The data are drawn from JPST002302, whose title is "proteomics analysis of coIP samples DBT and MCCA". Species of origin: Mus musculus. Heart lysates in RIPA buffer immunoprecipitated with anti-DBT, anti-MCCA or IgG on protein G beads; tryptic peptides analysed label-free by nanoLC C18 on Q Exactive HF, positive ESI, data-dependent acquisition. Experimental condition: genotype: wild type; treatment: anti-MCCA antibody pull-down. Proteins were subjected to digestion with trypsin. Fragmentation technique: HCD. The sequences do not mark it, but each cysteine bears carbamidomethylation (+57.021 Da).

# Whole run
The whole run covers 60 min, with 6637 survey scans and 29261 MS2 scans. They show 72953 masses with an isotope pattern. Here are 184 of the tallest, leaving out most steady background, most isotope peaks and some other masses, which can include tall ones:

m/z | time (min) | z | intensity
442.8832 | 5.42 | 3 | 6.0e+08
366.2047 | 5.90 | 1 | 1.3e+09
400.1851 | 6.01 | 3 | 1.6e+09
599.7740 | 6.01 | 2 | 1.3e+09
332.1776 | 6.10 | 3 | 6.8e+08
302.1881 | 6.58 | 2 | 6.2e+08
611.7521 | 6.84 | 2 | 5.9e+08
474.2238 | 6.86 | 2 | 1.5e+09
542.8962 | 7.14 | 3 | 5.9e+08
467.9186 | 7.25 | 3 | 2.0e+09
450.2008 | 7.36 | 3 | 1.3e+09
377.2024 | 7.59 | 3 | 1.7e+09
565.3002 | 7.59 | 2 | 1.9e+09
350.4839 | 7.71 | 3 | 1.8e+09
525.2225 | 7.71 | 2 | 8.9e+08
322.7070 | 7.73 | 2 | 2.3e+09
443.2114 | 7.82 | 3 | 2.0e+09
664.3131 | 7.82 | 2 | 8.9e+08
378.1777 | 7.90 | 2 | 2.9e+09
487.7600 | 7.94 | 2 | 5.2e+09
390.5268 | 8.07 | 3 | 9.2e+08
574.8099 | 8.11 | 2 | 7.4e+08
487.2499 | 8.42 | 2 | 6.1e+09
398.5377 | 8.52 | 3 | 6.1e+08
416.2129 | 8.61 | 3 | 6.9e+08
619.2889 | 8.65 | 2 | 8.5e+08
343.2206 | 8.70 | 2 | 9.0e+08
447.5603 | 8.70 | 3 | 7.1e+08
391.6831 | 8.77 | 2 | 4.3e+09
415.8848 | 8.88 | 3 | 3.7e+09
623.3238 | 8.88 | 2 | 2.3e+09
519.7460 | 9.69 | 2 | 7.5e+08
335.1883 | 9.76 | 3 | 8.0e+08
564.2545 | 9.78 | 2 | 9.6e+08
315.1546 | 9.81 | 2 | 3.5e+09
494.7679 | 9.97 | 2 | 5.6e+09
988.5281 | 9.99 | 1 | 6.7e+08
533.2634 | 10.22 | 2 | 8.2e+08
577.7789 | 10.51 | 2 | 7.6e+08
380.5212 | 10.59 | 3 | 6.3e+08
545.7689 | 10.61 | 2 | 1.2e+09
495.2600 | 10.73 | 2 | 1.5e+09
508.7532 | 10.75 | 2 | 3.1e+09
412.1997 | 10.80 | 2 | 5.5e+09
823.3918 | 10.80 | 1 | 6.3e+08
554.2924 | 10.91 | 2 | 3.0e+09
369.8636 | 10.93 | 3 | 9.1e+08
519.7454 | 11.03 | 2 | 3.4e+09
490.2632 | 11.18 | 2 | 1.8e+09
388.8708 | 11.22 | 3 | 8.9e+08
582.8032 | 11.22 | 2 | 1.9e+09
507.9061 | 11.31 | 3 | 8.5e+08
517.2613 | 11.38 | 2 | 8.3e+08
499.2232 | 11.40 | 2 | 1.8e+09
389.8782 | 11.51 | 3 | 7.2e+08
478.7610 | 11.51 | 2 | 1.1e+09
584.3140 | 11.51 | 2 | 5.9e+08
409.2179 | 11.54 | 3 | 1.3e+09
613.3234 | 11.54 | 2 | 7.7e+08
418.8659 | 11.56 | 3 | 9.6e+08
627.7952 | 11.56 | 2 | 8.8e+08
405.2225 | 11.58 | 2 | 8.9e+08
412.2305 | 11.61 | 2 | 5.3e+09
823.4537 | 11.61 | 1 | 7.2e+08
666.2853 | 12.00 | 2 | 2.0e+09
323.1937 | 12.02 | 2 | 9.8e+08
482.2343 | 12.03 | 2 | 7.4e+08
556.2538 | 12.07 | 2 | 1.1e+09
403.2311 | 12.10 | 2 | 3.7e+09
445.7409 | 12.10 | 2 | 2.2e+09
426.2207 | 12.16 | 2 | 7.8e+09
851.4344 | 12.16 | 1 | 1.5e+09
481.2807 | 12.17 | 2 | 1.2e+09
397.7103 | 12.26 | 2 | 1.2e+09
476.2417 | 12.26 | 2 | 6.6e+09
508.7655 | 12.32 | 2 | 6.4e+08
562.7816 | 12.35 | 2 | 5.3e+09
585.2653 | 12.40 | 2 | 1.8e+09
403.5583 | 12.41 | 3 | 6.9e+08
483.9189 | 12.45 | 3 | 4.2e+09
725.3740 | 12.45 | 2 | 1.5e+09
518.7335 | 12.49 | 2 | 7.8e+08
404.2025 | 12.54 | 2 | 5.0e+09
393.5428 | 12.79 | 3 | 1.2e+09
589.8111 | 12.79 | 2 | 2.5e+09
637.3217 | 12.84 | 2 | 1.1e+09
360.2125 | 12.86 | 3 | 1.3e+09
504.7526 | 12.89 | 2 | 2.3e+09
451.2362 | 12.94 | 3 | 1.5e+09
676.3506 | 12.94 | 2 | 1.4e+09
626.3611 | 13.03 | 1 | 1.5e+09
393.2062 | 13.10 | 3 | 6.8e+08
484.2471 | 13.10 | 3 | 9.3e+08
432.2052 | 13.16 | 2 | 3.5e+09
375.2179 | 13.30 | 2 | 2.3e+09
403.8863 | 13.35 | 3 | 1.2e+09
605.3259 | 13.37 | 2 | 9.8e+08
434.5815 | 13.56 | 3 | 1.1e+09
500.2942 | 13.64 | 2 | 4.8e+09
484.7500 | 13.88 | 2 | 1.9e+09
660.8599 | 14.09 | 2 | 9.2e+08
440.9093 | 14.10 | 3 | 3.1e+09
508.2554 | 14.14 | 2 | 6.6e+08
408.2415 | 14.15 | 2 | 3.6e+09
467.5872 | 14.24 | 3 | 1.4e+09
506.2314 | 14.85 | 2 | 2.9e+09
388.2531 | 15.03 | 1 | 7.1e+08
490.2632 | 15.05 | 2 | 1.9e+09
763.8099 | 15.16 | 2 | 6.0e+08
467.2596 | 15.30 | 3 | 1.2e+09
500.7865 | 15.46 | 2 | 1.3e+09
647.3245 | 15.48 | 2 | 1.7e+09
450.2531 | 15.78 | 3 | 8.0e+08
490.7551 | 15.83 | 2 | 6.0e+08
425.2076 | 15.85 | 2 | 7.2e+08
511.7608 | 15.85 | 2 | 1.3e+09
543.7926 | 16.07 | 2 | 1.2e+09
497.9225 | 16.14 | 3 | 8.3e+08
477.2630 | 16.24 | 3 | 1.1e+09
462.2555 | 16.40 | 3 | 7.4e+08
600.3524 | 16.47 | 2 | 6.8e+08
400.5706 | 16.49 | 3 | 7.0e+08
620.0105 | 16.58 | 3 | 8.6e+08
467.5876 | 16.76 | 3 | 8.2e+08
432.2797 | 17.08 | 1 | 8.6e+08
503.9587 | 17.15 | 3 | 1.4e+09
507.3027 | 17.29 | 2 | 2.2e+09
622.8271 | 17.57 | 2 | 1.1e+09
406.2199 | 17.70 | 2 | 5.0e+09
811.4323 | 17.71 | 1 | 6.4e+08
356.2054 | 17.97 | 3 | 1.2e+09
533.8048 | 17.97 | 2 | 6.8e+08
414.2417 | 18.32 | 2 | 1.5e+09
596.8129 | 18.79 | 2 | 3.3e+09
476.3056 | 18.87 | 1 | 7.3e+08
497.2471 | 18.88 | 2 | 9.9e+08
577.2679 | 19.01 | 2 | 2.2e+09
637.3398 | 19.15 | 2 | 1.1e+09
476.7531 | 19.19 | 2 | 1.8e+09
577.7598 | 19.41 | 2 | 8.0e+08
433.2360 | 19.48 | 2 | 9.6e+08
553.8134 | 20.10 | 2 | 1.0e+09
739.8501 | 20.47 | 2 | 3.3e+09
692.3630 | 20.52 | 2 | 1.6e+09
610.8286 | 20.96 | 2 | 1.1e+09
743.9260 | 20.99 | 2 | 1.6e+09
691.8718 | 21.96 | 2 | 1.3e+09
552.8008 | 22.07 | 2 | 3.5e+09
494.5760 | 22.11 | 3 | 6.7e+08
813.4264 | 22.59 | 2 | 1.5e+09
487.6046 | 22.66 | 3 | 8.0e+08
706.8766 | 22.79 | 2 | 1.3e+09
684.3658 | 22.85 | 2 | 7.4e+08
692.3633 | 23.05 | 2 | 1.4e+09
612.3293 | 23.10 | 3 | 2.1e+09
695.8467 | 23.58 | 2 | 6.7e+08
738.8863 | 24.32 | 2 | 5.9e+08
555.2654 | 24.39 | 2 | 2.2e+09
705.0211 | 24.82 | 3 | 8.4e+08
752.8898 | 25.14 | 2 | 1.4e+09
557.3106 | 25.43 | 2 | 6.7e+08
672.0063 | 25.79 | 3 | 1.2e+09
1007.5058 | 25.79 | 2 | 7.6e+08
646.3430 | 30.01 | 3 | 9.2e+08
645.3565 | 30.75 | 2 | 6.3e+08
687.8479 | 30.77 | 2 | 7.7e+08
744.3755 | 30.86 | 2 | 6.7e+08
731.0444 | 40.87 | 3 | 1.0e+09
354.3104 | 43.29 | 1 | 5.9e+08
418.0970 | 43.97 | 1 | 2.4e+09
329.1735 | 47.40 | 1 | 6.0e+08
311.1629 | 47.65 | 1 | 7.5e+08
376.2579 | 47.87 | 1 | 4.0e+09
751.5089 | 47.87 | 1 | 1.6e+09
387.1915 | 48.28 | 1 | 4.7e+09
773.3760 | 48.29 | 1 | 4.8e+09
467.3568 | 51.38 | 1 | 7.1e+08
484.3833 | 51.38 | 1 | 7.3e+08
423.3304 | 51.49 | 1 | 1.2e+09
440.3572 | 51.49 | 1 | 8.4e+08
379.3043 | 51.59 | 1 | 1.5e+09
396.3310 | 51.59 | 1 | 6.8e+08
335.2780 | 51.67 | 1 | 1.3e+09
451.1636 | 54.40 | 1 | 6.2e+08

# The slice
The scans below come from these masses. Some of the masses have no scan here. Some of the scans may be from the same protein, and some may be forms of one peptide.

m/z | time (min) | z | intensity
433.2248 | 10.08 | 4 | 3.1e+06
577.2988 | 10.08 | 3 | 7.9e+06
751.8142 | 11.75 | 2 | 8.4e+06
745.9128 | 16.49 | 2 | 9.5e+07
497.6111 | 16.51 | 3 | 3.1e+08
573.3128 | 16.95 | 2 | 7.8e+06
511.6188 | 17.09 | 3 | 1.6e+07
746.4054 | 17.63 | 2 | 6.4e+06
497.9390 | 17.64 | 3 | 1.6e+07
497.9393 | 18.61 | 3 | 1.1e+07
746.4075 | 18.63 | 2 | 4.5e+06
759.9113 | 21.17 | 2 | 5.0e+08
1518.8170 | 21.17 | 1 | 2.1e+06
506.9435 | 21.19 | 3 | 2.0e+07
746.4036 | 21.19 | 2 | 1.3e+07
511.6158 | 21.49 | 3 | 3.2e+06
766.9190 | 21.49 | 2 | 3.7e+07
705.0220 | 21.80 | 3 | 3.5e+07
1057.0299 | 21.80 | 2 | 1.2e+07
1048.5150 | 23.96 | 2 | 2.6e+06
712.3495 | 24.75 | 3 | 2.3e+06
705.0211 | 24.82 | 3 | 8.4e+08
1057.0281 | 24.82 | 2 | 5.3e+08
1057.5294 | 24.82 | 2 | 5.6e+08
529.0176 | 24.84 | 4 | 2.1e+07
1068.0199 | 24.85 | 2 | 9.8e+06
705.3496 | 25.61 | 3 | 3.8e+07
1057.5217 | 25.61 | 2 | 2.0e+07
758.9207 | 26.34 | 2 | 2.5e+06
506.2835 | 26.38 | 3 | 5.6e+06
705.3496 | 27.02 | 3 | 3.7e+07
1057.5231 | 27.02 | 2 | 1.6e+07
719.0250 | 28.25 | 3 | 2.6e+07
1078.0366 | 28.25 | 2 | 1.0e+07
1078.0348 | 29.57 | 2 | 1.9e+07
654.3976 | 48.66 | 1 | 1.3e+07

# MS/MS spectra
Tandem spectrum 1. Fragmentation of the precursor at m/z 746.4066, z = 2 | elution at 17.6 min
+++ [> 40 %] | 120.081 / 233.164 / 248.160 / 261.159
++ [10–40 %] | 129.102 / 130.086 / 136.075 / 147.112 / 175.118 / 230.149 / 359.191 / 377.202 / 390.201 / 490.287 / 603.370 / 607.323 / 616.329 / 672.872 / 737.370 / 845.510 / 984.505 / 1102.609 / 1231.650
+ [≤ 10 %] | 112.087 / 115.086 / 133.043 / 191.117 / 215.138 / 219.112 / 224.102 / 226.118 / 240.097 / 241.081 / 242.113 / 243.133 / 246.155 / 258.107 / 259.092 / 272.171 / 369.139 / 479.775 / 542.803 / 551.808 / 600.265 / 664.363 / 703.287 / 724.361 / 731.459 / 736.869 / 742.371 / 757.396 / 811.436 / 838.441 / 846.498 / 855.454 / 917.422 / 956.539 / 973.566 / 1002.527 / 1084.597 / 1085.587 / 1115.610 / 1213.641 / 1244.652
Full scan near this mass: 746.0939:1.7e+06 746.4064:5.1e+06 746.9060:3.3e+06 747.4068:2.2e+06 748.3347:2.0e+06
Peak assignments:
233.164 a2+
120.081 Imm-F
248.160 y2+
261.159 b2+
129.102 y1-H2O+
147.112 y1+
1231.650 y10+
359.191 y3-H2O+
1102.609 y9+
130.086 y1-NH3+
490.287 y4+
616.329 y10++
672.872 y11++
607.323 y10-H2O++
603.370 y5+
230.149 y2-H2O+
377.202 y3+
984.505 b8-H2O+
845.510 y7+
390.201 b3+
243.133 internal-LE
1002.527 b8+
731.459 y6+
973.566 y8+
1213.641 y10-H2O+
956.539 y8-NH3+
542.803 y9-H2O++
551.808 y9++
215.138 internal-LE-CO
1115.610 b9+
258.107 internal-Q[Deamidated]Q
241.081 internal-EQ[Deamidated]-H2O
259.092 internal-EQ[Deamidated]
1085.587 y9-NH3+
664.363 y11-NH3++
1084.597 y9-H2O+
1244.652 b10+
Proposed sequence: FLEQ[Deamidated]QNKLLETK 90%

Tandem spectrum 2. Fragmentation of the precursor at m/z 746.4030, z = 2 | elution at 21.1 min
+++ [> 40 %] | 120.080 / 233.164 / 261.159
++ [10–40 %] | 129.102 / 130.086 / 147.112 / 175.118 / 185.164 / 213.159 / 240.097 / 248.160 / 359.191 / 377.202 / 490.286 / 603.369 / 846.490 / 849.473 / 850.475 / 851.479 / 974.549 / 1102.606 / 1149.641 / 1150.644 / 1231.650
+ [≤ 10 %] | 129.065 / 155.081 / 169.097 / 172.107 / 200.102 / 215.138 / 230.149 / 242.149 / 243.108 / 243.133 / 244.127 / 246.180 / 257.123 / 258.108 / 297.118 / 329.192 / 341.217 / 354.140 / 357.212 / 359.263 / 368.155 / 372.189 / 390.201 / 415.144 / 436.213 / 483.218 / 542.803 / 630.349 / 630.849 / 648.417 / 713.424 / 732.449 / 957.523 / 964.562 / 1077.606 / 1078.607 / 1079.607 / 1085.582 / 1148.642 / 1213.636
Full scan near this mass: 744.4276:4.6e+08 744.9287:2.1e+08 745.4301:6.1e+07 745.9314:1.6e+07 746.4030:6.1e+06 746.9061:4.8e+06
Peak assignments: no ion series assigned
Proposed sequence: no reliable match

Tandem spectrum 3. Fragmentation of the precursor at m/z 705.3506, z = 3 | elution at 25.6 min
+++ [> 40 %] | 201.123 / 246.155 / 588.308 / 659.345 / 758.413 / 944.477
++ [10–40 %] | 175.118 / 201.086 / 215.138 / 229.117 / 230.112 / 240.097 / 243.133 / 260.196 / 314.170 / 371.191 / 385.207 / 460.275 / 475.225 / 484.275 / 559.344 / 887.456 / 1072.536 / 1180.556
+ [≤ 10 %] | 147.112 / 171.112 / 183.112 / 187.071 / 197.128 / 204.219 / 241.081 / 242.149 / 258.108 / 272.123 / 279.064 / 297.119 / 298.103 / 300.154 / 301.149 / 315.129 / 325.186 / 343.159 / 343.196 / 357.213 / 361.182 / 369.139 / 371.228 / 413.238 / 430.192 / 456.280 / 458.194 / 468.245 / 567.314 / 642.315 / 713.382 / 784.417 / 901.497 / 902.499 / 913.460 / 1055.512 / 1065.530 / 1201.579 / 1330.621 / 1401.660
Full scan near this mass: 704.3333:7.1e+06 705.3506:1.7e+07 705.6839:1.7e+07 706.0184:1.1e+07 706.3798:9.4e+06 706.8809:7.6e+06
Peak assignments:
659.345 y6+
246.155 y2+
944.477 y9+
758.413 y7+
201.123 internal-VT
588.308 y5+
243.133 b2+
475.225 y4+
314.170 b3+
215.138 a2+
385.207 b4+
175.118 y1+
887.456 y8+
1072.536 y10+
484.275 b5+
230.112 internal-TQ
201.086 internal-EA
229.117 internal-EV
371.191 internal-EAAV
187.071 internal-GE
1201.579 y11+
361.182 y3+
1055.512 y10-NH3+
456.280 a5+
784.417 b8+
242.149 internal-AAV
272.123 internal-EAA
301.149 internal-TQA
183.112 internal-VT-H2O
713.382 b7+
458.194 y4-NH3+
430.192 internal-TQAE
258.108 internal-Q[Deamidated]Q
1401.660 y13+
315.129 internal-Q[Deamidated]QG
357.213 a4+
171.112 internal-AV
1330.621 y12+
343.196 internal-AAVT
567.314 b6-H2O+
642.315 y6-NH3+
913.460 b9+
300.154 internal-EVA
343.159 internal-LND
413.238 internal-EVAL
Proposed sequence: LEAAVTQAEQ[Deamidated]QGEVALNDAR 95%

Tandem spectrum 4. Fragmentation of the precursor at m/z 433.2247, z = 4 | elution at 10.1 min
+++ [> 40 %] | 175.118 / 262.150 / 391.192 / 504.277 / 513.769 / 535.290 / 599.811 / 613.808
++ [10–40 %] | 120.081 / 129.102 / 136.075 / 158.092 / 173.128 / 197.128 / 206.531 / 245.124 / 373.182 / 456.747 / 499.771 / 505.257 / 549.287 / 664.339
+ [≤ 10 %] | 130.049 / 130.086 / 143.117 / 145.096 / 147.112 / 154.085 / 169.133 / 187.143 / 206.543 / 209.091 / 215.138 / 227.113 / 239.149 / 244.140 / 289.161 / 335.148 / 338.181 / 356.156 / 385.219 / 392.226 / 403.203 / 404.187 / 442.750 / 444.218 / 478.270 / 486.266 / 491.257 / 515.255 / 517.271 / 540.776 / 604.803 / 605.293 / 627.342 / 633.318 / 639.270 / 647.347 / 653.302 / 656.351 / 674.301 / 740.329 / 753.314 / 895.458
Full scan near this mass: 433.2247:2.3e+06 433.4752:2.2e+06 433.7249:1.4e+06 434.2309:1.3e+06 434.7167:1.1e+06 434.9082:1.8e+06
Peak assignments:
513.769 b8++
262.150 y2+
391.192 y3+
175.118 y1+
504.277 y4+
613.808 b10++
549.287 b9++
158.092 y1-NH3+
373.182 y3-H2O+
456.747 b7++
120.081 b2-NH3++
245.124 y2-NH3+
505.257 b8-NH3++
239.149 b2-NH3+
627.342 b5+
385.219 b3+
540.776 b9-NH3++
633.318 y5+
392.226 b6++
244.140 y2-H2O+
605.293 b10-NH3++
604.803 b10-H2O++
895.458 b7-NH3+
486.266 y4-H2O+
Proposed sequence: VRQ[Deamidated]LERENAELESR 98%

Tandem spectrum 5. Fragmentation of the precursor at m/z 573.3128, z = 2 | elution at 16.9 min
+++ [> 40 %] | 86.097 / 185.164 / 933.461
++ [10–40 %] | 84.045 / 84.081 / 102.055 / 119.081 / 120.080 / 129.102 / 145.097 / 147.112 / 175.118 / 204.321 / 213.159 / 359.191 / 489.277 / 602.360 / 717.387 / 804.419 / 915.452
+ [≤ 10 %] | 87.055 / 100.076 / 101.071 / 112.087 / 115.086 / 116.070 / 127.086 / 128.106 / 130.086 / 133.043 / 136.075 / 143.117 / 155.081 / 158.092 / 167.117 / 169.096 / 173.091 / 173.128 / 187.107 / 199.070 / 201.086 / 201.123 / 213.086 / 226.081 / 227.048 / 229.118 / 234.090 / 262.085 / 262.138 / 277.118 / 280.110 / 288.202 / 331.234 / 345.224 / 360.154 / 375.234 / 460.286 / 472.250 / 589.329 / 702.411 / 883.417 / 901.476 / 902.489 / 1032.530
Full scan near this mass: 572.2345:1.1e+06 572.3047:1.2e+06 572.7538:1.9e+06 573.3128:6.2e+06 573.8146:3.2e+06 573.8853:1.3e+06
Peak assignments:
86.097 Imm-L/I
185.164 a2+
933.461 y8+
804.419 y7+
175.118 y1+
213.159 b2+
602.360 y5+
84.045 Imm-E-H2O
489.277 y4+
915.452 y8-H2O+
102.055 Imm-E
717.387 y6+
201.123 internal-SL
1032.530 y9+
229.118 internal-VE
158.092 y1-NH3+
375.234 y3+
288.202 y2+
112.087 Imm-R-NH3
472.250 y4-NH3+
87.055 Imm-N
173.128 internal-SL-CO
Proposed sequence: LVESDINSLR 50% or LVESDINSIR 50%
Leucine and isoleucine cannot be told apart here.

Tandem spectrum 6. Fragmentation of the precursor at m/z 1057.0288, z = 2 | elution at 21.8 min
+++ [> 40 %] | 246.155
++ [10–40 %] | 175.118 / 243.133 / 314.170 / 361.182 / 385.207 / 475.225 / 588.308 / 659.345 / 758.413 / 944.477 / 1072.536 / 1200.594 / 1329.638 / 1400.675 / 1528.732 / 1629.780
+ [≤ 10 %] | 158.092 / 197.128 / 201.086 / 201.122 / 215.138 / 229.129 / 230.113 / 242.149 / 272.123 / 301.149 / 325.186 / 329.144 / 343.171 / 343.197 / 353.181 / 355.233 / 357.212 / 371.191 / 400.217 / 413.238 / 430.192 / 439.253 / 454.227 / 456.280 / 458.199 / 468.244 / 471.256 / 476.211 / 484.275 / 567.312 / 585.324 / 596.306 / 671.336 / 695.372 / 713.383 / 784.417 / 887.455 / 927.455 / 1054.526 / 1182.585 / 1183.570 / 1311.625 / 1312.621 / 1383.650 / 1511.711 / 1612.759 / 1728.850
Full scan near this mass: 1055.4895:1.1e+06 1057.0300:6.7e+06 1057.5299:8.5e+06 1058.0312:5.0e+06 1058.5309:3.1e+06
Relative to scan 3, the neutral mass is about 0.99 Da lighter. The peaks in common include scan 3's y3+, y4+, y5+, y6+, y7+, y8+, y9+ and y10+. Shifted by that mass: that scan's y11+ to 1200.594, y12+ to 1329.638, y13+ to 1400.675.
Peak assignments:
246.155 y2+
1629.780 y15+
314.170 b3+
1400.675 y13+
944.477 y9+
385.207 b4+
659.345 y6+
243.133 b2+
1329.638 y12+
361.182 y3+
475.225 y4+
1200.594 y11+
588.308 y5+
758.413 y7+
1072.536 y10+
175.118 y1+
1528.732 y14+
371.191 internal-EAAV
272.123 internal-EAA
1511.711 y14-NH3+
1183.570 y11-NH3+
484.275 b5+
215.138 a2+
242.149 internal-AAV
1728.850 y16+
456.280 a5+
357.212 a4+
230.113 internal-TQ
343.197 internal-AAVT
1612.759 y15-NH3+
784.417 b8+
887.455 y8+
301.149 internal-TQA
1312.621 y12-NH3+
413.238 internal-EVAL
567.312 b6-H2O+
343.171 y3-H2O+
1383.650 y13-NH3+
713.383 b7+
1311.625 y12-H2O+
430.192 internal-TQAE
458.199 y4-NH3+
695.372 b7-H2O+
585.324 b6+
229.129 y2-NH3+
329.144 internal-QAE
927.455 y9-NH3+
201.086 internal-EA
400.217 internal-AVTQ
201.122 internal-VT
1054.526 y10-H2O+
158.092 y1-NH3+
1182.585 y11-H2O+
Proposed sequence: LEAAVTQAEQQGEVALNDAR 99%

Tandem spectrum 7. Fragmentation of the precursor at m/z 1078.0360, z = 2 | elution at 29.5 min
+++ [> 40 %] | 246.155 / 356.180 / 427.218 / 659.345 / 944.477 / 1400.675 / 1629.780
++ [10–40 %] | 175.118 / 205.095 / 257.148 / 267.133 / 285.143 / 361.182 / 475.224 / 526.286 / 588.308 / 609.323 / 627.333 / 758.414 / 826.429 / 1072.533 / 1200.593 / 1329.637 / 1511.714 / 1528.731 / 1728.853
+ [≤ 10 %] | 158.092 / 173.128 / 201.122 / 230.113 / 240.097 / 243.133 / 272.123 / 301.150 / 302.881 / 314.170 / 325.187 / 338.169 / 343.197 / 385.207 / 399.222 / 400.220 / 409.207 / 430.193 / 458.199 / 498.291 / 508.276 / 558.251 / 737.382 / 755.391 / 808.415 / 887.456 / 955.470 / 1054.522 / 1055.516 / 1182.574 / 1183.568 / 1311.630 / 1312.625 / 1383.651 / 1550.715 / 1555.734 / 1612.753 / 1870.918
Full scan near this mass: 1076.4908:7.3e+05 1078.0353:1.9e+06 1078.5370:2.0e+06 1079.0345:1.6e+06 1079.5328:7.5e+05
Against scan 6, this peptide measures about 42.01 Da heavier. The peaks in common include that scan's y9+, y10+, y11+, y12+, y13+, y14+, y15+ and y16+. Shifted by that mass: that scan's b2+ to 285.143, b3+ to 356.180, b4+ to 427.218, b5+ to 526.286, b6+ to 627.333.
Peak assignments:
427.218 b4+
356.180 b3+
1629.780 y15+
246.155 y2+
659.345 y6+
944.477 y9+
1400.675 y13+
1329.637 y12+
526.286 b5+
285.143 b2+
1200.593 y11+
475.224 y4+
588.308 y5+
758.414 y7+
826.429 b8+
1072.533 y10+
175.118 y1+
1528.731 y14+
609.323 b6-H2O+
267.133 b2-H2O+
627.333 b6+
1511.714 y14-NH3+
257.148 a2+
361.182 y3+
1728.853 y16+
1183.568 y11-NH3+
338.169 b3-H2O+
409.207 b4-H2O+
230.113 internal-TQ
887.456 y8+
1612.753 y15-NH3+
1312.625 y12-H2O+ isotope
201.122 internal-VT
1055.516 y10-NH3+
1383.651 y13-NH3+
430.193 internal-TQAE
498.291 a5+
1311.630 y12-H2O+
955.470 b9+
399.222 a4+
301.150 internal-TQA
737.382 b7-H2O+
508.276 b5-H2O+
1054.522 y10-H2O+
1870.918 y18+
755.391 b7+
808.415 b8-H2O+
400.220 internal-AVTQ
158.092 y1-NH3+
458.199 y4-NH3+
343.197 internal-AAVT
173.128 internal-VT-CO
1182.574 y11-H2O+
272.123 internal-EAA
Proposed sequence: [Acetyl]-LEAAVTQAEQQGEVALNDAR 50%

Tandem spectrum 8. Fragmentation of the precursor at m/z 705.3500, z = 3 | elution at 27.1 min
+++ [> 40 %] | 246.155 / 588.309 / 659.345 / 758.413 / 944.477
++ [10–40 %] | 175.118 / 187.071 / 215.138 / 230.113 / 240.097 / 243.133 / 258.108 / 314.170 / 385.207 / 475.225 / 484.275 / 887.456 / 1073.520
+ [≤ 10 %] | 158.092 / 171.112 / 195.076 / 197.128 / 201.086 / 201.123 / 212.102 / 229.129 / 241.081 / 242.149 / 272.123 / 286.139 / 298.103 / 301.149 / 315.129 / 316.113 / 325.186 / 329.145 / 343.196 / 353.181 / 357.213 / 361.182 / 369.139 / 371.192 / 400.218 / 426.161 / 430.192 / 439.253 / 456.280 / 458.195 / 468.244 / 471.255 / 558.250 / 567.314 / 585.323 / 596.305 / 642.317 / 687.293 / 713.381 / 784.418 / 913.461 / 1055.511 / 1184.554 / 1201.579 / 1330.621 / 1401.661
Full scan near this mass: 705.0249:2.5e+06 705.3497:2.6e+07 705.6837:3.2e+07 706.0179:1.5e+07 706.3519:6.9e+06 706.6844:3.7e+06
The same precursor as scan 3. A modification may sit on another residue here, which would move the fragments between the two sites. Shared peaks include that scan's y5+, y6+, y7+, y8+, y9+, y11+, y12+ and y13+.
Peak assignments:
659.345 y6+
246.155 y2+
588.309 y5+
944.477 y9+
758.413 y7+
243.133 b2+
475.225 y4+
314.170 b3+
1073.520 y10+
215.138 a2+
385.207 b4+
484.275 b5+
230.113 internal-TQ
887.456 y8+
175.118 y1+
187.071 internal-Q[Deamidated]G
258.108 internal-EQ
240.097 internal-EQ-H2O
1201.579 y11+
371.192 internal-EAAV
201.086 internal-EA
361.182 y3+
456.280 a5+
329.145 internal-QAE
784.418 b8+
301.149 internal-TQA
272.123 internal-EAA
430.192 internal-TQAE
713.381 b7+
298.103 internal-Q[Deamidated]GE-H2O
242.149 internal-AAV
1184.554 y11-NH3+
458.195 y4-NH3+
1401.661 y13+
212.102 internal-TQ-H2O
201.123 internal-VT
357.213 a4+
1330.621 y12+
343.196 internal-AAVT
158.092 y1-NH3+
567.314 b6-H2O+
1055.511 y10-H2O+
171.112 internal-AV
585.323 b6+
913.461 b9+
286.139 internal-GEV
229.129 y2-NH3+
315.129 internal-QQ[Deamidated]G
642.317 y6-NH3+
316.113 internal-Q[Deamidated]GE
400.218 internal-AVTQ
Proposed sequence: LEAAVTQAEQQ[Deamidated]GEVALNDAR 98%

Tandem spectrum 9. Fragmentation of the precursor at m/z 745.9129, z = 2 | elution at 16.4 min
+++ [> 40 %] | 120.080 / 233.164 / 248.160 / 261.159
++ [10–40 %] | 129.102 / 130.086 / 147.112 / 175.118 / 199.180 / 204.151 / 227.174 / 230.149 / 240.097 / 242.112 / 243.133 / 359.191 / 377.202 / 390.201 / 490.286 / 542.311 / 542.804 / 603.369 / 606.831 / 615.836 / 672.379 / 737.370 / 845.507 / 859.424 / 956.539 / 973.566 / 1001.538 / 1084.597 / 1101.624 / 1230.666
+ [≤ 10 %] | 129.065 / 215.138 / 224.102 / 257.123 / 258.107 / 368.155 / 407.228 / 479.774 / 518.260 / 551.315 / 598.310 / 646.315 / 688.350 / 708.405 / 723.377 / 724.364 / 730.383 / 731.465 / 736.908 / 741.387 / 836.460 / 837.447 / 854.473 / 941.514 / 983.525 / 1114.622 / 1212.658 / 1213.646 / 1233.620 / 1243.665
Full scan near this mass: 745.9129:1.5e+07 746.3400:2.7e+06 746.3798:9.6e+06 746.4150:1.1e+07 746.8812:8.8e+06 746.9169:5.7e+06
Relative to scan 1, this peptide measures about 0.99 Da lighter. Shared peaks include that scan's y1+, y2+, y3+, y4+, y5+, y6+, y7+ and y8+. Shifted by that mass, divided by the ion's charge: that scan's b8+ to 1001.538, b9+ to 1114.622, b10+ to 1243.665, y9+ to 1101.624, y9++ to 551.315.
Peak assignments:
233.164 a2+
120.080 Imm-F
248.160 y2+
261.159 b2+
129.102 y1-H2O+
147.112 y1+
359.191 y3-H2O+
1230.666 y10+
490.286 y4+
615.836 y10++
845.507 y7+
199.180 internal-LL-CO
130.086 y1-NH3+
377.202 y3+
606.831 y10-H2O++
603.369 y5+
973.566 y8+
672.379 y11++
542.804 y9-NH3++
240.097 internal-EQ-H2O
390.201 b3+
1101.624 y9+
230.149 y2-H2O+
1084.597 y9-NH3+
1001.538 b8+
956.539 y8-NH3+
227.174 internal-LL
243.133 internal-LE
542.311 y9-H2O++
983.525 b8-H2O+
731.465 y6+
258.107 internal-EQ
1114.622 b9+
215.138 internal-LE-CO
1243.665 b10+
1213.646 y10-NH3+
1212.658 y10-H2O+
257.123 internal-QQ
518.260 b4+
646.315 b5+
551.315 y9++
736.908 p-H2O++
Proposed sequence: FLEQQNKLLETK 99%

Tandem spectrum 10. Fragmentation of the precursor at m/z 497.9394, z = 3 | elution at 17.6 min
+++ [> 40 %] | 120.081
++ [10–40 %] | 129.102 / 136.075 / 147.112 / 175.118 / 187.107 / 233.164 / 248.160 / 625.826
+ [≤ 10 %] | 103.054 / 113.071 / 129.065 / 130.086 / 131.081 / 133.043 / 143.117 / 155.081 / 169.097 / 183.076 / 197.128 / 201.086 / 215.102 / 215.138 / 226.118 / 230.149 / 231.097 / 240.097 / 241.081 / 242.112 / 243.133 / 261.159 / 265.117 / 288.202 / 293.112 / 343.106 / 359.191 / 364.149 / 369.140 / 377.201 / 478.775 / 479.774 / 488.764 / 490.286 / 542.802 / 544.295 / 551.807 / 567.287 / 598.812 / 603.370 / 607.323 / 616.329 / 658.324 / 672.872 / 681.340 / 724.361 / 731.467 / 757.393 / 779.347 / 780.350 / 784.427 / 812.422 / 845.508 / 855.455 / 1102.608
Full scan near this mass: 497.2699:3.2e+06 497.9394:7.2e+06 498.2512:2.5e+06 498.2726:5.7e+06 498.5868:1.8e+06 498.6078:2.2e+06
Same neutral mass as scan 1, at another charge and at about the same time. Shared peaks include scan 1's y4+, y5+, y6+, y7+, y9+, y9++, y10++ and y11++.
Peak assignments:
120.081 Imm-F
233.164 a2+
248.160 y2+
129.102 y1-H2O+
147.112 y1+
130.086 y1-NH3+
607.323 y10-H2O++
490.286 y4+
215.138 internal-LE-CO
603.370 y5+
616.329 y10++
359.191 y3-H2O+
243.133 internal-LE
230.149 y2-H2O+
261.159 b2+
542.802 y9-H2O++
377.201 y3+
845.508 y7+
231.097 internal-ET
478.775 y8-NH3++
672.872 y11++
731.467 y6+
551.807 y9++
1102.608 y9+
Proposed sequence: FLEQ[Deamidated]QNKLLETK 55% or FLEQQ[Deamidated]NKLLETK 40%
The peaks do not settle the modification site.

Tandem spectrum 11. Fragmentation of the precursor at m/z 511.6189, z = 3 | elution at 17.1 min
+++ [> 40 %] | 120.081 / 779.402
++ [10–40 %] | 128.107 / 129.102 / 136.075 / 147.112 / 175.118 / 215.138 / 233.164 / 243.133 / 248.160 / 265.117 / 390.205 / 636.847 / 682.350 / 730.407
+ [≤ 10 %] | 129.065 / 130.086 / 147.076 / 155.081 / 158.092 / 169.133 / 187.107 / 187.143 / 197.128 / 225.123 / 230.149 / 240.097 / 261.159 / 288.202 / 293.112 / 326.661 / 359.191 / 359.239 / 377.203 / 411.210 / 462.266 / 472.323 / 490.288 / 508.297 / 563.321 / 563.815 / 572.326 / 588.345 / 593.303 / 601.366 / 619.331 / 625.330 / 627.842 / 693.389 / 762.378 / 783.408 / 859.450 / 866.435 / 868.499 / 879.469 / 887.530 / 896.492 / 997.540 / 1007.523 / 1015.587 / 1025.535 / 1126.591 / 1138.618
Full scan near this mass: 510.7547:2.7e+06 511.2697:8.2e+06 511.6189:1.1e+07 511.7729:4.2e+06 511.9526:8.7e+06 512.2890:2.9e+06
Peak assignments: no ion series assigned
Proposed sequence: unidentified

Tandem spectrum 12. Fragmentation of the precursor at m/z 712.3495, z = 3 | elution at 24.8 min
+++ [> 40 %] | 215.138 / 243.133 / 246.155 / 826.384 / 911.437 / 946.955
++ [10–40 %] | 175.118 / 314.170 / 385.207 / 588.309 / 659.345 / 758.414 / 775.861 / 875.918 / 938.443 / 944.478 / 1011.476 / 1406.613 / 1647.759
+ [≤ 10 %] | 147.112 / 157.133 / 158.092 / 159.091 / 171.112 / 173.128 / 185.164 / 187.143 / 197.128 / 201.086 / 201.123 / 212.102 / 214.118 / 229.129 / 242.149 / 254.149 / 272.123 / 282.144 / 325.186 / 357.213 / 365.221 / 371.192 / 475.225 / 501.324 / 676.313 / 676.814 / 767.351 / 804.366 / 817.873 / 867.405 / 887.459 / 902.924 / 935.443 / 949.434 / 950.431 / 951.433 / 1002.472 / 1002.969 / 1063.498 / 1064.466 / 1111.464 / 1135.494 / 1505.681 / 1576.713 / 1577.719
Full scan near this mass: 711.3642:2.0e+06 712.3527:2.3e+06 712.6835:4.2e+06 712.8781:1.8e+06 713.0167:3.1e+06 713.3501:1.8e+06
Compared with scan 6, the neutral mass is about 21.98 Da heavier. Recurring here: that scan's y1+, y2+, y4+, y5+, y6+, y7+, y8+ and y9+.
Peak assignments:
246.155 y2+
946.955 y18++
243.133 b2+
826.384 y15++
215.138 a2+
911.437 y17++
875.918 y16++
314.170 b3+
659.345 y6+
175.118 y1+
1011.476 y19++
758.414 y7+
944.478 y9+
588.309 y5+
385.207 b4+
938.443 y18-NH3++
775.861 y14++
201.123 internal-VT
475.225 y4+
272.123 internal-EAA
1002.969 y19-NH3++
817.873 y15-NH3++
173.128 internal-VT-CO
767.351 y14-NH3++
158.092 y1-NH3+
201.086 internal-EA
242.149 internal-AAV
935.443 b9+
357.213 a4+
887.459 y8+
1002.472 y19-H2O++
902.924 y17-NH3++
229.129 y2-NH3+
371.192 internal-EAAV
867.405 y16-NH3++
1063.498 b10+
171.112 internal-AV
676.814 y12++ isotope
676.313 y12++
Proposed sequence: LEAAVTQAEQQGEVALNDAR, carrying a sodium ion in place of a proton (+21.982 Da) at an undetermined site 90%

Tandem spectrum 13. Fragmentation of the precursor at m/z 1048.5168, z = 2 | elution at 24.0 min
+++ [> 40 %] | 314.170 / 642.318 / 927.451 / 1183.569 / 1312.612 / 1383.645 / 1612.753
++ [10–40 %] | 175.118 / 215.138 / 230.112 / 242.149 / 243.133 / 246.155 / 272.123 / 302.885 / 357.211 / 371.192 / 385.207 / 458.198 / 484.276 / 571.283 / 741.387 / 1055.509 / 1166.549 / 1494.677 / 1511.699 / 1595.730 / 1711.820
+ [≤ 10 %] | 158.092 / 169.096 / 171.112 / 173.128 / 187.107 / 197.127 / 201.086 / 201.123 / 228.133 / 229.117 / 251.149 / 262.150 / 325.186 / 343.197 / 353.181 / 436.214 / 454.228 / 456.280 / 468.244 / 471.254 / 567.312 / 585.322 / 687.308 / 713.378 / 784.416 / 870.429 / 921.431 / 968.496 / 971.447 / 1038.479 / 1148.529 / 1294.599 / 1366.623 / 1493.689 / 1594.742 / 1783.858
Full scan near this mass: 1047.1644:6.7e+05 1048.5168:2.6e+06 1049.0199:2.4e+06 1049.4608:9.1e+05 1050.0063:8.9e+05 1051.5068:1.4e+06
Against scan 6, the neutral mass is about 17.02 Da lighter. Shared peaks include scan 6's b3+, b4+, b5+, b6+, b7+, b8+, y1+ and y2+. Moved by the same mass: that scan's y4+ to 458.198, y5+ to 571.283, y6+ to 642.318, y7+ to 741.387, y8+ to 870.429.
Peak assignments:
1612.753 y15+
1383.645 y13+
314.170 b3+
1312.612 y12+
927.451 y9+
642.318 y6+
1183.569 y11+
1511.699 y14+
385.207 b4+
175.118 y1+
243.133 b2+
246.155 y2+
1055.509 y10+
741.387 y7+
571.283 y5+
1711.820 y16+
1494.677 y14-NH3+
1166.549 y11-NH3+
215.138 a2+
272.123 internal-EAA
458.198 y4+
242.149 internal-AAV
371.192 internal-EAAV
484.276 b5+
357.211 a4+
230.112 internal-TQ
1595.730 y15-NH3+
870.429 y8+
201.123 internal-VT
1294.599 y12-H2O+
1038.479 y10-NH3+
456.280 a5+
1594.742 y15-H2O+
173.128 internal-VT-CO
567.312 b6-H2O+
1493.689 y14-H2O+
1366.623 y13-NH3+
201.086 internal-EA
171.112 internal-AV
343.197 internal-AAVT
585.322 b6+
784.416 b8+
158.092 y1-NH3+
229.117 internal-EV
713.378 b7+
Proposed sequence: LEAAVTQAEQQGEVALN[Ammonia-loss]DAR 75%

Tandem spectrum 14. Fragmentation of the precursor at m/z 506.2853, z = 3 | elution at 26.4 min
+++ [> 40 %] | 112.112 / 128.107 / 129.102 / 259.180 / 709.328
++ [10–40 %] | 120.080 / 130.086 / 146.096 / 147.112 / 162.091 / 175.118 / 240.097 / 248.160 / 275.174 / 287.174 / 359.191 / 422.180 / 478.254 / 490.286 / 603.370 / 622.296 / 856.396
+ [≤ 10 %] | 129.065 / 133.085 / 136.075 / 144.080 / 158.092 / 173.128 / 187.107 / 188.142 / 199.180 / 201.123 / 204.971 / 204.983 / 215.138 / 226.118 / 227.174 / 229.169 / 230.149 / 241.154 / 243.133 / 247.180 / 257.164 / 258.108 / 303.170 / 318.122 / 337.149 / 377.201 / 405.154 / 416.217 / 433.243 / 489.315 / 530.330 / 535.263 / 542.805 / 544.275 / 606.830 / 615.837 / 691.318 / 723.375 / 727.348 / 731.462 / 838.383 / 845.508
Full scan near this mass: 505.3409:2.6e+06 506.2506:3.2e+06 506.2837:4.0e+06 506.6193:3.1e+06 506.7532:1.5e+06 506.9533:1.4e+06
Compared with scan 9, this peptide measures about 26.02 Da heavier. Recurring here: scan 9's y1+, y2+, y3+, y4+, y5+, y6+, y7+ and y10++. Moved by the same mass: that scan's b2+ to 287.174, b3+ to 416.217, b4+ to 544.275.
Peak assignments:
259.180 a2+
129.102 y1-H2O+
248.160 y2+
120.080 Imm-F
147.112 y1+
146.096 a1+
287.174 b2+
130.086 y1-NH3+
603.370 y5+
490.286 y4+
359.191 y3-H2O+
416.217 b3+
230.149 y2-H2O+
544.275 b4+
606.830 y10-H2O++
377.201 y3+
845.508 y7+
615.837 y10++
731.462 y6+
542.805 y9-NH3++
Proposed sequence: [Delta:H(2)C(2)]-FLEQQNKLLETK 85%

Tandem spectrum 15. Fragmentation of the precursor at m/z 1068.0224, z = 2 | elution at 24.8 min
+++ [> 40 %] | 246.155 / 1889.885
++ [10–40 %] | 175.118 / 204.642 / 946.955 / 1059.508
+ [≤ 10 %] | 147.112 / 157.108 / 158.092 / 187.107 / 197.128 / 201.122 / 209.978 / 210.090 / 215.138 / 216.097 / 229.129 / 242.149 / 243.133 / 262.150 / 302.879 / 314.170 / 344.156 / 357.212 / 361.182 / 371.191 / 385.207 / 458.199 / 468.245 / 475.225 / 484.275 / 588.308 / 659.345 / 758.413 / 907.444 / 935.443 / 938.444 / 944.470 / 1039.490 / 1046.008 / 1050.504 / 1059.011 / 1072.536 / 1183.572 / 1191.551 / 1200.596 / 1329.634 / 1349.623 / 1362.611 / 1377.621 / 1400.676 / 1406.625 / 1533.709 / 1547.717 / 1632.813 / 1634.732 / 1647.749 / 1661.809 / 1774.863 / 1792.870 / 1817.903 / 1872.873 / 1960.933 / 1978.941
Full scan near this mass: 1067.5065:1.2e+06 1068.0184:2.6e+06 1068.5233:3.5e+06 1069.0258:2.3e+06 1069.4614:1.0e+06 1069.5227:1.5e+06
Peak assignments: no ion series assigned
Proposed sequence: unknown

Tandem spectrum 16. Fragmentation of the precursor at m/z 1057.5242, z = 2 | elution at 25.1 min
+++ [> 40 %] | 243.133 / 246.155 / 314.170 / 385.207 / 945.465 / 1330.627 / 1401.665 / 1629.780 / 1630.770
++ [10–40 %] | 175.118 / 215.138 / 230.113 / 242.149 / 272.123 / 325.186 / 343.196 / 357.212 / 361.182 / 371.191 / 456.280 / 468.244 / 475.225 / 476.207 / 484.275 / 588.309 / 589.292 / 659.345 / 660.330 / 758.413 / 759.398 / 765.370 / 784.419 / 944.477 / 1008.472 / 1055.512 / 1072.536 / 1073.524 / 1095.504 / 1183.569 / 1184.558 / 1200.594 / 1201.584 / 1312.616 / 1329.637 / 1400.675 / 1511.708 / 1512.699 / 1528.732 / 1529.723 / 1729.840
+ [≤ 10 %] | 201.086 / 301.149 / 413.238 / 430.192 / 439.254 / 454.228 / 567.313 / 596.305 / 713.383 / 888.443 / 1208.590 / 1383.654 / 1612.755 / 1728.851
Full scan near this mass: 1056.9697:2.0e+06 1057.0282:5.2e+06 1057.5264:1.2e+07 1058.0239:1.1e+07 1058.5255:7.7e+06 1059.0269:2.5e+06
The same neutral mass as scan 3, in a different charge state and at about the same time. A modification may sit on another residue here, which would move the fragments between the two sites. The peaks in common include that scan's b7+, b8+, y1+, y2+, y3+, y11+, y12+ and y13+.
Peak assignments:
1630.770 y15+
246.155 y2+
1401.665 y13+
314.170 b3+
945.465 y9+
1330.627 y12+
385.207 b4+
243.133 b2+
660.330 y6+
1201.584 y11+
1529.723 y14+
361.182 y3+
1073.524 y10+
759.398 y7+
272.123 internal-EAA
371.191 internal-EAAV
1729.840 y16+
1512.699 y14-NH3+
175.118 y1+
456.280 a5+
215.138 a2+
357.212 a4+
589.292 y5+
476.207 y4+
484.275 b5+
1184.558 y11-NH3+
242.149 internal-AAV
230.113 internal-TQ
1183.569 y11-H2O+
1511.708 y14-H2O+
343.196 internal-AAVT
765.370 y14++
784.419 b8+
1055.512 y10-H2O+
1312.616 y12-H2O+
1612.755 y15-H2O+
301.149 internal-TQA
1208.590 b12-H2O+
567.313 b6-H2O+
413.238 internal-EVAL
201.086 internal-EA
888.443 y8+
1383.654 y13-H2O+
713.383 b7+
430.192 internal-TQAE
Proposed sequence: LEAAVTQAEQQGEVALN[Deamidated]DAR 70% or LEAAVTQAEQQGEVALNDAR selected as M+1 20%
A deamidated peptide is hard to tell from a heavier isotope of the unmodified one.

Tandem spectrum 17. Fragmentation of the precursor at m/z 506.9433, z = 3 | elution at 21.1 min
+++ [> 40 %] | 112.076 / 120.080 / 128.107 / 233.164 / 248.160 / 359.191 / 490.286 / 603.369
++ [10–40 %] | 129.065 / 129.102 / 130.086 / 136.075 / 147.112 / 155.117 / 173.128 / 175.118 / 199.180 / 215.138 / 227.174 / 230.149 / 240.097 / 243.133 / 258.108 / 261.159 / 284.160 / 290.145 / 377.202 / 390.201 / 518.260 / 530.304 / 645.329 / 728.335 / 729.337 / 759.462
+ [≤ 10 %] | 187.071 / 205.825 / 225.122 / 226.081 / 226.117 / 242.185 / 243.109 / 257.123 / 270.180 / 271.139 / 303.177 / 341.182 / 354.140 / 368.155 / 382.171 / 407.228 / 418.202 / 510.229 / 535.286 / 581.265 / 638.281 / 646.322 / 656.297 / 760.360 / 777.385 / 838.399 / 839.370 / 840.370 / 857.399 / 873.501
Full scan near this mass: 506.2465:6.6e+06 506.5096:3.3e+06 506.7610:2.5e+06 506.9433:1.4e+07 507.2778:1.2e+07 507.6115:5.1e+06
Compared with scan 9, this peptide measures about 28.00 Da heavier. The peaks in common include scan 9's b3+, b4+, b5+, y1+, y2+, y3+, y4+ and y5+. Moved by the same mass: scan 9's y6+ to 759.462, y7+ to 873.501.
Peak assignments:
120.080 Imm-F
248.160 y2+
233.164 a2+
490.286 y4+
359.191 y3-H2O+
603.369 y5+
129.102 y1-H2O+
261.159 b2+
147.112 y1+
240.097 internal-EQ-H2O
377.202 y3+
243.133 internal-LE
130.086 y1-NH3+
230.149 y2-H2O+
215.138 internal-LE-CO
759.462 y6+
390.201 b3+
258.108 internal-EQ
227.174 internal-LL
199.180 internal-LL-CO
518.260 b4+
646.322 b5+
271.139 internal-NK[Formyl]
760.360 b6+
873.501 y7+
257.123 internal-QQ
270.180 internal-K[Formyl]L
225.122 internal-LE-H2O
242.185 internal-K[Formyl]L-CO
243.109 internal-QN
Proposed sequence: FLEQQNK[Formyl]LLETK 90%

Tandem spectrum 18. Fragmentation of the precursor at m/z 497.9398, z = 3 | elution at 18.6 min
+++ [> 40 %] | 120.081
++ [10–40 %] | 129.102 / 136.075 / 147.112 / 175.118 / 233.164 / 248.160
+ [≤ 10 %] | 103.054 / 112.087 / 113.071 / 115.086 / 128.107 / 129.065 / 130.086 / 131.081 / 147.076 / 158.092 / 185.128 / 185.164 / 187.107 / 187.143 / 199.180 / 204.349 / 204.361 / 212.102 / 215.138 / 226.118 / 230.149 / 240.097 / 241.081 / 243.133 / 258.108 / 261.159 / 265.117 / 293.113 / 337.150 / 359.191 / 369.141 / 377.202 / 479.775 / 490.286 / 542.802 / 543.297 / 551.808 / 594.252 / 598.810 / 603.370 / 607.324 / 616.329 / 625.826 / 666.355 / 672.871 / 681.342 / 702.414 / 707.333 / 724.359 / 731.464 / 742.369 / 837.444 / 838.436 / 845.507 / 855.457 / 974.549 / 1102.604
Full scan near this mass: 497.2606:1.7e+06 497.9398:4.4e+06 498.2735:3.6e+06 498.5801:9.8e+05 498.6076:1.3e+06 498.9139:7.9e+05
Same neutral mass as scan 1, in a different charge state. A modification may sit on another residue here, which would move the fragments between the two sites. Shared peaks include scan 1's y4+, y5+, y6+, y7+, y9+, y9++, y10++ and y11++.
Peak assignments:
120.081 Imm-F
233.164 a2+
248.160 y2+
129.102 y1-H2O+
147.112 y1+
130.086 y1-NH3+
607.324 y10-H2O++
240.097 internal-EQ-H2O
215.138 internal-LE-CO
490.286 y4+
603.370 y5+
359.191 y3-H2O+
543.297 y9-NH3++
616.329 y10++
542.802 y9-H2O++
377.202 y3+
672.871 y11++
261.159 b2+
230.149 y2-H2O+
243.133 internal-LE
974.549 y8+
845.507 y7+
258.108 internal-EQ
551.808 y9++
731.464 y6+
1102.604 y9+
Proposed sequence: FLEQQ[Deamidated]NKLLETK 85% or FLEQ[Deamidated]QNKLLETK 10%
The peaks do not settle the modification site.

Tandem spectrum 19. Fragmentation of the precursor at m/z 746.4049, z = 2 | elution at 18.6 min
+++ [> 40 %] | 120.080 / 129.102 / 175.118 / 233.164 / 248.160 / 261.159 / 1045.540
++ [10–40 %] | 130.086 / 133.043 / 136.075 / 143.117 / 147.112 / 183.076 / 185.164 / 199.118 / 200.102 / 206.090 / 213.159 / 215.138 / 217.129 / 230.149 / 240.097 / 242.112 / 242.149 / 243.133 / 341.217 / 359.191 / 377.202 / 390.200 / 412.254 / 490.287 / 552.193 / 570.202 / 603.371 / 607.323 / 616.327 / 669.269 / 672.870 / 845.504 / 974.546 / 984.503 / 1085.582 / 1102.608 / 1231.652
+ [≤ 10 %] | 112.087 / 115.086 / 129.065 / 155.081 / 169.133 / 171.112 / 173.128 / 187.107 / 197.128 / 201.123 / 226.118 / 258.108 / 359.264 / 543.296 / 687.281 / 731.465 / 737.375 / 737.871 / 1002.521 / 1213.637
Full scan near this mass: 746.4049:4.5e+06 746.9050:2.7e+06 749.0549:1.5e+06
Same neutral mass as scan 18, at another charge and at about the same time. Recurring here: that scan's y4+, y5+, y6+, y7+, y8+, y9+, y10++ and y11++.
Peak assignments:
233.164 a2+
120.080 Imm-F
248.160 y2+
129.102 y1-H2O+
261.159 b2+
147.112 y1+
1231.652 y10+
974.546 y8+
130.086 y1-NH3+
490.287 y4+
607.323 y10-H2O++
359.191 y3-H2O+
1102.608 y9+
377.202 y3+
603.371 y5+
845.504 y7+
616.327 y10++
243.133 internal-LE
240.097 internal-EQ-H2O
672.870 y11++
230.149 y2-H2O+
1085.582 y9-NH3+
215.138 internal-LE-CO
390.200 b3+
984.503 b8-H2O+
543.296 y9-NH3++
258.108 internal-EQ
1002.521 b8+
731.465 y6+
1213.637 y10-H2O+
Proposed sequence: FLEQQ[Deamidated]NKLLETK 98%

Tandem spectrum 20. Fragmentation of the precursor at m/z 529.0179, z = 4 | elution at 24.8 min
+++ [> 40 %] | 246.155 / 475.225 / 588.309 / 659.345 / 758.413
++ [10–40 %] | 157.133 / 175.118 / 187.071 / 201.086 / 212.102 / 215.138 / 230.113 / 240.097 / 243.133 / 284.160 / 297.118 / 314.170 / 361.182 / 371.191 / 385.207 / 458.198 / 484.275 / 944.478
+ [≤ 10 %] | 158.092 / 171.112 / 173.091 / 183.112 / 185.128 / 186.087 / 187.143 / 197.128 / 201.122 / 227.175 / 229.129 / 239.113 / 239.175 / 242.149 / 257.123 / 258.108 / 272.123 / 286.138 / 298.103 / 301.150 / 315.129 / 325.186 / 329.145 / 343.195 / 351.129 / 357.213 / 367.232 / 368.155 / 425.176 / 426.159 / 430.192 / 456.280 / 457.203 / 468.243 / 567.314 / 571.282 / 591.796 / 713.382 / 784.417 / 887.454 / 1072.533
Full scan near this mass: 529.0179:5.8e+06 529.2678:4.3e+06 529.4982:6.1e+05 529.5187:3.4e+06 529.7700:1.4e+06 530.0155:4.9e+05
Same neutral mass as scan 6, at another charge, but 3 min later. Shared peaks include that scan's y3+, y4+, y5+, y6+, y7+, y8+, y9+ and y10+.
Peak assignments:
246.155 y2+
659.345 y6+
588.309 y5+
475.225 y4+
758.413 y7+
243.133 b2+
314.170 b3+
215.138 a2+
175.118 y1+
385.207 b4+
944.478 y9+
484.275 b5+
240.097 internal-EQ-H2O
187.071 internal-GE
361.182 y3+
157.133 internal-AL-CO
201.086 internal-EA
371.191 internal-EAAV
297.118 internal-QGE-H2O
230.113 internal-TQ
458.198 y4-NH3+
212.102 internal-TQ-H2O
456.280 a5+
242.149 internal-AAV
272.123 internal-EAA
158.092 y1-NH3+
257.123 internal-QQ
1072.533 y10+
183.112 internal-VT-H2O
315.129 internal-QGE
229.129 y2-NH3+
329.145 internal-QAE
567.314 b6-H2O+
185.128 internal-AL
784.417 b8+
887.454 y8+
713.382 b7+
173.091 internal-EA-CO
357.213 a4+
258.108 internal-EQ
171.112 internal-AV
591.796 y11-H2O++
201.122 internal-VT
286.138 internal-GEV
457.203 internal-QAEQ
343.195 internal-AAVT
571.282 y5-NH3+
430.192 internal-TQAE
186.087 internal-QG
301.150 internal-TQA
Proposed sequence: LEAAVTQAEQQGEVALNDAR 99%

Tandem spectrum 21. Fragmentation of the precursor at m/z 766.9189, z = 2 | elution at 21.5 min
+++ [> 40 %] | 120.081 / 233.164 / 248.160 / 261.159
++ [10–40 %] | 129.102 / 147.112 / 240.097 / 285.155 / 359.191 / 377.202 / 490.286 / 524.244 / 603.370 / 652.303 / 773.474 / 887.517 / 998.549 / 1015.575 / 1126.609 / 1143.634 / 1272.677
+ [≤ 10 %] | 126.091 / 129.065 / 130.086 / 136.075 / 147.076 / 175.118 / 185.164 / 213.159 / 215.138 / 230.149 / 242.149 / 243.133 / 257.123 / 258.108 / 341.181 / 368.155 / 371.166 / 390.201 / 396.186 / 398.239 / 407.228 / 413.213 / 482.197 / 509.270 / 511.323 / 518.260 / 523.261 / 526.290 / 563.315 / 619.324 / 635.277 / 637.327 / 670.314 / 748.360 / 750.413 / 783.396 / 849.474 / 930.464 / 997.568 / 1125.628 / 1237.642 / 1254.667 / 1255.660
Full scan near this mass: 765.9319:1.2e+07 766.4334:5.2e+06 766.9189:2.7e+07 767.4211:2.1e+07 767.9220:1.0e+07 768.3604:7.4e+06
Compared with scan 9, this peptide measures about 42.01 Da heavier. Shared peaks include scan 9's b2+, b3+, b4+, y1+, y2+, y3+, y4+ and y5+. Moved by the same mass: scan 9's y6+ to 773.474, y7+ to 887.517, y8+ to 1015.575, y9+ to 1143.634, y10+ to 1272.677.
Peak assignments:
233.164 a2+
120.081 Imm-F
261.159 b2+
248.160 y2+
490.286 y4+
359.191 y3-H2O+
887.517 y7+
603.370 y5+
1272.677 y10+
377.202 y3+
240.097 internal-EQ-H2O
1015.575 y8+
147.112 y1+
129.102 y1-H2O+
998.549 y8-NH3+
773.474 y6+
1143.634 y9+
1126.609 y9-NH3+
285.155 internal-NK[Acetyl]
130.086 y1-NH3+
390.201 b3+
243.133 internal-LE
563.315 y9-H2O++
126.091 Imm-K(ac)-NH3
258.108 internal-EQ
398.239 internal-NK[Acetyl]L
230.149 y2-H2O+
1255.660 y10-NH3+
1254.667 y10-H2O+
215.138 internal-LE-CO
413.213 internal-QNK[Acetyl]
257.123 internal-QQ
371.166 internal-QQN
997.568 y8-H2O+
518.260 b4+
511.323 internal-NK[Acetyl]LL
930.464 b7+
1125.628 y9-H2O+
Proposed sequence: FLEQQNK[Acetyl]LLETK 90%

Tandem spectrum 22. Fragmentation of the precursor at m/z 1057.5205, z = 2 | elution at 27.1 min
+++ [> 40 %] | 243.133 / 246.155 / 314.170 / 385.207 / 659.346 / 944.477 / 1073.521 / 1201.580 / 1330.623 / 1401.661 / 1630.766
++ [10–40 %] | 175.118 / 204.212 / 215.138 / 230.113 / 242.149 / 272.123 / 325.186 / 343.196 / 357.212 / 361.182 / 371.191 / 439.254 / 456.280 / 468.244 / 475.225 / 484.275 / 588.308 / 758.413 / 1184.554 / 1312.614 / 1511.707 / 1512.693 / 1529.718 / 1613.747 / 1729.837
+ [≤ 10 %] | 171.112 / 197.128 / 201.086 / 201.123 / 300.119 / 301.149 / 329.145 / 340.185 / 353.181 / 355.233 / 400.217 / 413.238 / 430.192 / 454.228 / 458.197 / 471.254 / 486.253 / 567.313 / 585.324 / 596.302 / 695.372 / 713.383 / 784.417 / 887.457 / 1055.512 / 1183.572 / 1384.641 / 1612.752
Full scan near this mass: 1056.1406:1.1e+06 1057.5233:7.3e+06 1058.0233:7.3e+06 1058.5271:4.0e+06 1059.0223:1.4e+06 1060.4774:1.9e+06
The same neutral mass as scan 8, in a different charge state and at about the same time. Recurring here: that scan's y6+, y7+, y8+, y9+, y10+, y11+, y12+ and y13+.
Peak assignments:
1630.766 y15+
246.155 y2+
1401.661 y13+
314.170 b3+
944.477 y9+
1330.623 y12+
659.346 y6+
243.133 b2+
385.207 b4+
1073.521 y10+
1201.580 y11+
758.413 y7+
1529.718 y14+
588.308 y5+
475.225 y4+
371.191 internal-EAAV
1512.693 y14-NH3+
1729.837 y16+
175.118 y1+
272.123 internal-EAA
215.138 a2+
456.280 a5+
230.113 internal-TQ
361.182 y3+
242.149 internal-AAV
1184.554 y11-NH3+
484.275 b5+
357.212 a4+
343.196 internal-AAVT
1613.747 y15-NH3+
1511.707 y14-H2O+
1312.614 y12-H2O+
784.417 b8+
887.457 y8+
201.086 internal-EA
413.238 internal-EVAL
567.313 b6-H2O+
301.149 internal-TQA
201.123 internal-VT
585.324 b6+
171.112 internal-AV
713.383 b7+
1183.572 y11-H2O+
329.145 internal-QAE
1055.512 y10-H2O+
1384.641 y13-NH3+
1612.752 y15-H2O+
430.192 internal-TQAE
695.372 b7-H2O+
400.217 internal-AVTQ
458.197 y4-NH3+
Proposed sequence: LEAAVTQAEQQ[Deamidated]GEVALNDAR 98%

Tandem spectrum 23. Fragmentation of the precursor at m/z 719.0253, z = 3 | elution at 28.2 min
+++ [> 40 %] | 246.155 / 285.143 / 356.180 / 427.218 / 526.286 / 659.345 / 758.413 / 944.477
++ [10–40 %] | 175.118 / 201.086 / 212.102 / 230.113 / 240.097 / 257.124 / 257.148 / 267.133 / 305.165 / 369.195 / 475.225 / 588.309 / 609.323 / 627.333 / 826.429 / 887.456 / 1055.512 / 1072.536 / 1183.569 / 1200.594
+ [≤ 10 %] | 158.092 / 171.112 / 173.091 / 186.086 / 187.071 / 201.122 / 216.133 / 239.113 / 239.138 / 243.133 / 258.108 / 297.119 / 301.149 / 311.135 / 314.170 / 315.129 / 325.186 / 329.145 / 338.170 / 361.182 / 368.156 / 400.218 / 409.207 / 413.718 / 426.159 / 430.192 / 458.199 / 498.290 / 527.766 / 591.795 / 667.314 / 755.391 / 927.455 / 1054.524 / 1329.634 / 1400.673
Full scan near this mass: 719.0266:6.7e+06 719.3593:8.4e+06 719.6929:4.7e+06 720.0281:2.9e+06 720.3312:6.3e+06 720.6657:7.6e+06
Against scan 6, this peptide measures about 42.01 Da heavier. Shared peaks include that scan's y6+, y7+, y8+, y9+, y10+, y11+, y12+ and y13+. Moved by the same mass: that scan's b2+ to 285.143, b3+ to 356.180, b4+ to 427.218, b5+ to 526.286, b6+ to 627.333.
Peak assignments:
944.477 y9+
427.218 b4+
659.345 y6+
356.180 b3+
246.155 y2+
758.413 y7+
285.143 b2+
526.286 b5+
588.309 y5+
1072.536 y10+
240.097 internal-EQ-H2O
475.225 y4+
257.148 a2+
887.456 y8+
826.429 b8+
609.323 b6-H2O+
175.118 y1+
230.113 internal-TQ
1055.512 y10-NH3+
201.086 internal-EA
267.133 b2-H2O+
1200.594 y11+
1183.569 y11-NH3+
627.333 b6+
212.102 internal-TQ-H2O
257.124 internal-QQ
329.145 internal-QAE
301.149 internal-TQA
338.170 b3-H2O+
361.182 y3+
201.122 internal-VT
187.071 internal-GE
409.207 b4-H2O+
591.795 y11-H2O++
1329.634 y12+
1054.524 y10-H2O+
458.199 y4-NH3+
297.119 internal-QGE-H2O
430.192 internal-TQAE
498.290 a5+
171.112 internal-AV
315.129 internal-QGE
258.108 internal-EQ
927.455 y9-NH3+
158.092 y1-NH3+
527.766 y10-H2O++
1400.673 y13+
755.391 b7+
186.086 internal-QG
400.218 internal-AVTQ
311.135 internal-QAE-H2O
173.091 internal-EA-CO
Proposed sequence: [Acetyl]-LEAAVTQAEQQGEVALNDAR 85%

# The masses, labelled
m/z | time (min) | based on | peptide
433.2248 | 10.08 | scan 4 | VRQ[Deamidated]LERENAELESR
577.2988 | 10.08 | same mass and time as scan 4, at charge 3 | VRQ[Deamidated]LERENAELESR
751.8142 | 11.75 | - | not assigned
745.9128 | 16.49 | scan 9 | FLEQQNKLLETK
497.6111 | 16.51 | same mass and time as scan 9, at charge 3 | FLEQQNKLLETK
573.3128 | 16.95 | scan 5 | LVESDINSLR (I or L uncertain)
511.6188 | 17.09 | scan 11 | not assigned
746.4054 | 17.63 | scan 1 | FLEQ[Deamidated]QNKLLETK
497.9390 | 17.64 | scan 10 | FLEQ[Deamidated]QNKLLETK (site uncertain)
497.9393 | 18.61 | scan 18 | FLEQQ[Deamidated]NKLLETK (site uncertain)
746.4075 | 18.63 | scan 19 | FLEQQ[Deamidated]NKLLETK
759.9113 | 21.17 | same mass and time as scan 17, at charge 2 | FLEQQNK[Formyl]LLETK
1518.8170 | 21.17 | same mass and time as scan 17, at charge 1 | FLEQQNK[Formyl]LLETK
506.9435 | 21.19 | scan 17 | FLEQQNK[Formyl]LLETK
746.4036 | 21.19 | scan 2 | not assigned
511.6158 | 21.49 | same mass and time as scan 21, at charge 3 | FLEQQNK[Acetyl]LLETK
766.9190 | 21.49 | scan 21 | FLEQQNK[Acetyl]LLETK
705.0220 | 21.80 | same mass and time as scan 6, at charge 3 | LEAAVTQAEQQGEVALNDAR
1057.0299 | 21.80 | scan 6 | LEAAVTQAEQQGEVALNDAR
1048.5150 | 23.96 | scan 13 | LEAAVTQAEQQGEVALN[Ammonia-loss]DAR (uncertain)
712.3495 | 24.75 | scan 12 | LEAAVTQAEQQGEVALNDAR plus a sodium ion in place of a proton (+21.982 Da), site not determined
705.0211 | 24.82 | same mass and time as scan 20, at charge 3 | LEAAVTQAEQQGEVALNDAR
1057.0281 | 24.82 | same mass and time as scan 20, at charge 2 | LEAAVTQAEQQGEVALNDAR
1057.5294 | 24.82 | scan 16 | LEAAVTQAEQQGEVALN[Deamidated]DAR (uncertain)
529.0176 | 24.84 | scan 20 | LEAAVTQAEQQGEVALNDAR
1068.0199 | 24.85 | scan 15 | not assigned
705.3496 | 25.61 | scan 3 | LEAAVTQAEQ[Deamidated]QGEVALNDAR
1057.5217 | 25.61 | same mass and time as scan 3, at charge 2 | LEAAVTQAEQ[Deamidated]QGEVALNDAR
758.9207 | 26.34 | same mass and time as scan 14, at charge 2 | [Delta:H(2)C(2)]-FLEQQNKLLETK
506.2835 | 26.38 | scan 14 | [Delta:H(2)C(2)]-FLEQQNKLLETK
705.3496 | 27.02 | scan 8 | LEAAVTQAEQQ[Deamidated]GEVALNDAR
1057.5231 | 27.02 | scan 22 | LEAAVTQAEQQ[Deamidated]GEVALNDAR
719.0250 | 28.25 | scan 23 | [Acetyl]-LEAAVTQAEQQGEVALNDAR
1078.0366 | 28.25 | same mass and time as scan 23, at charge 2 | [Acetyl]-LEAAVTQAEQQGEVALNDAR
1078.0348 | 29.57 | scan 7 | [Acetyl]-LEAAVTQAEQQGEVALNDAR (uncertain)
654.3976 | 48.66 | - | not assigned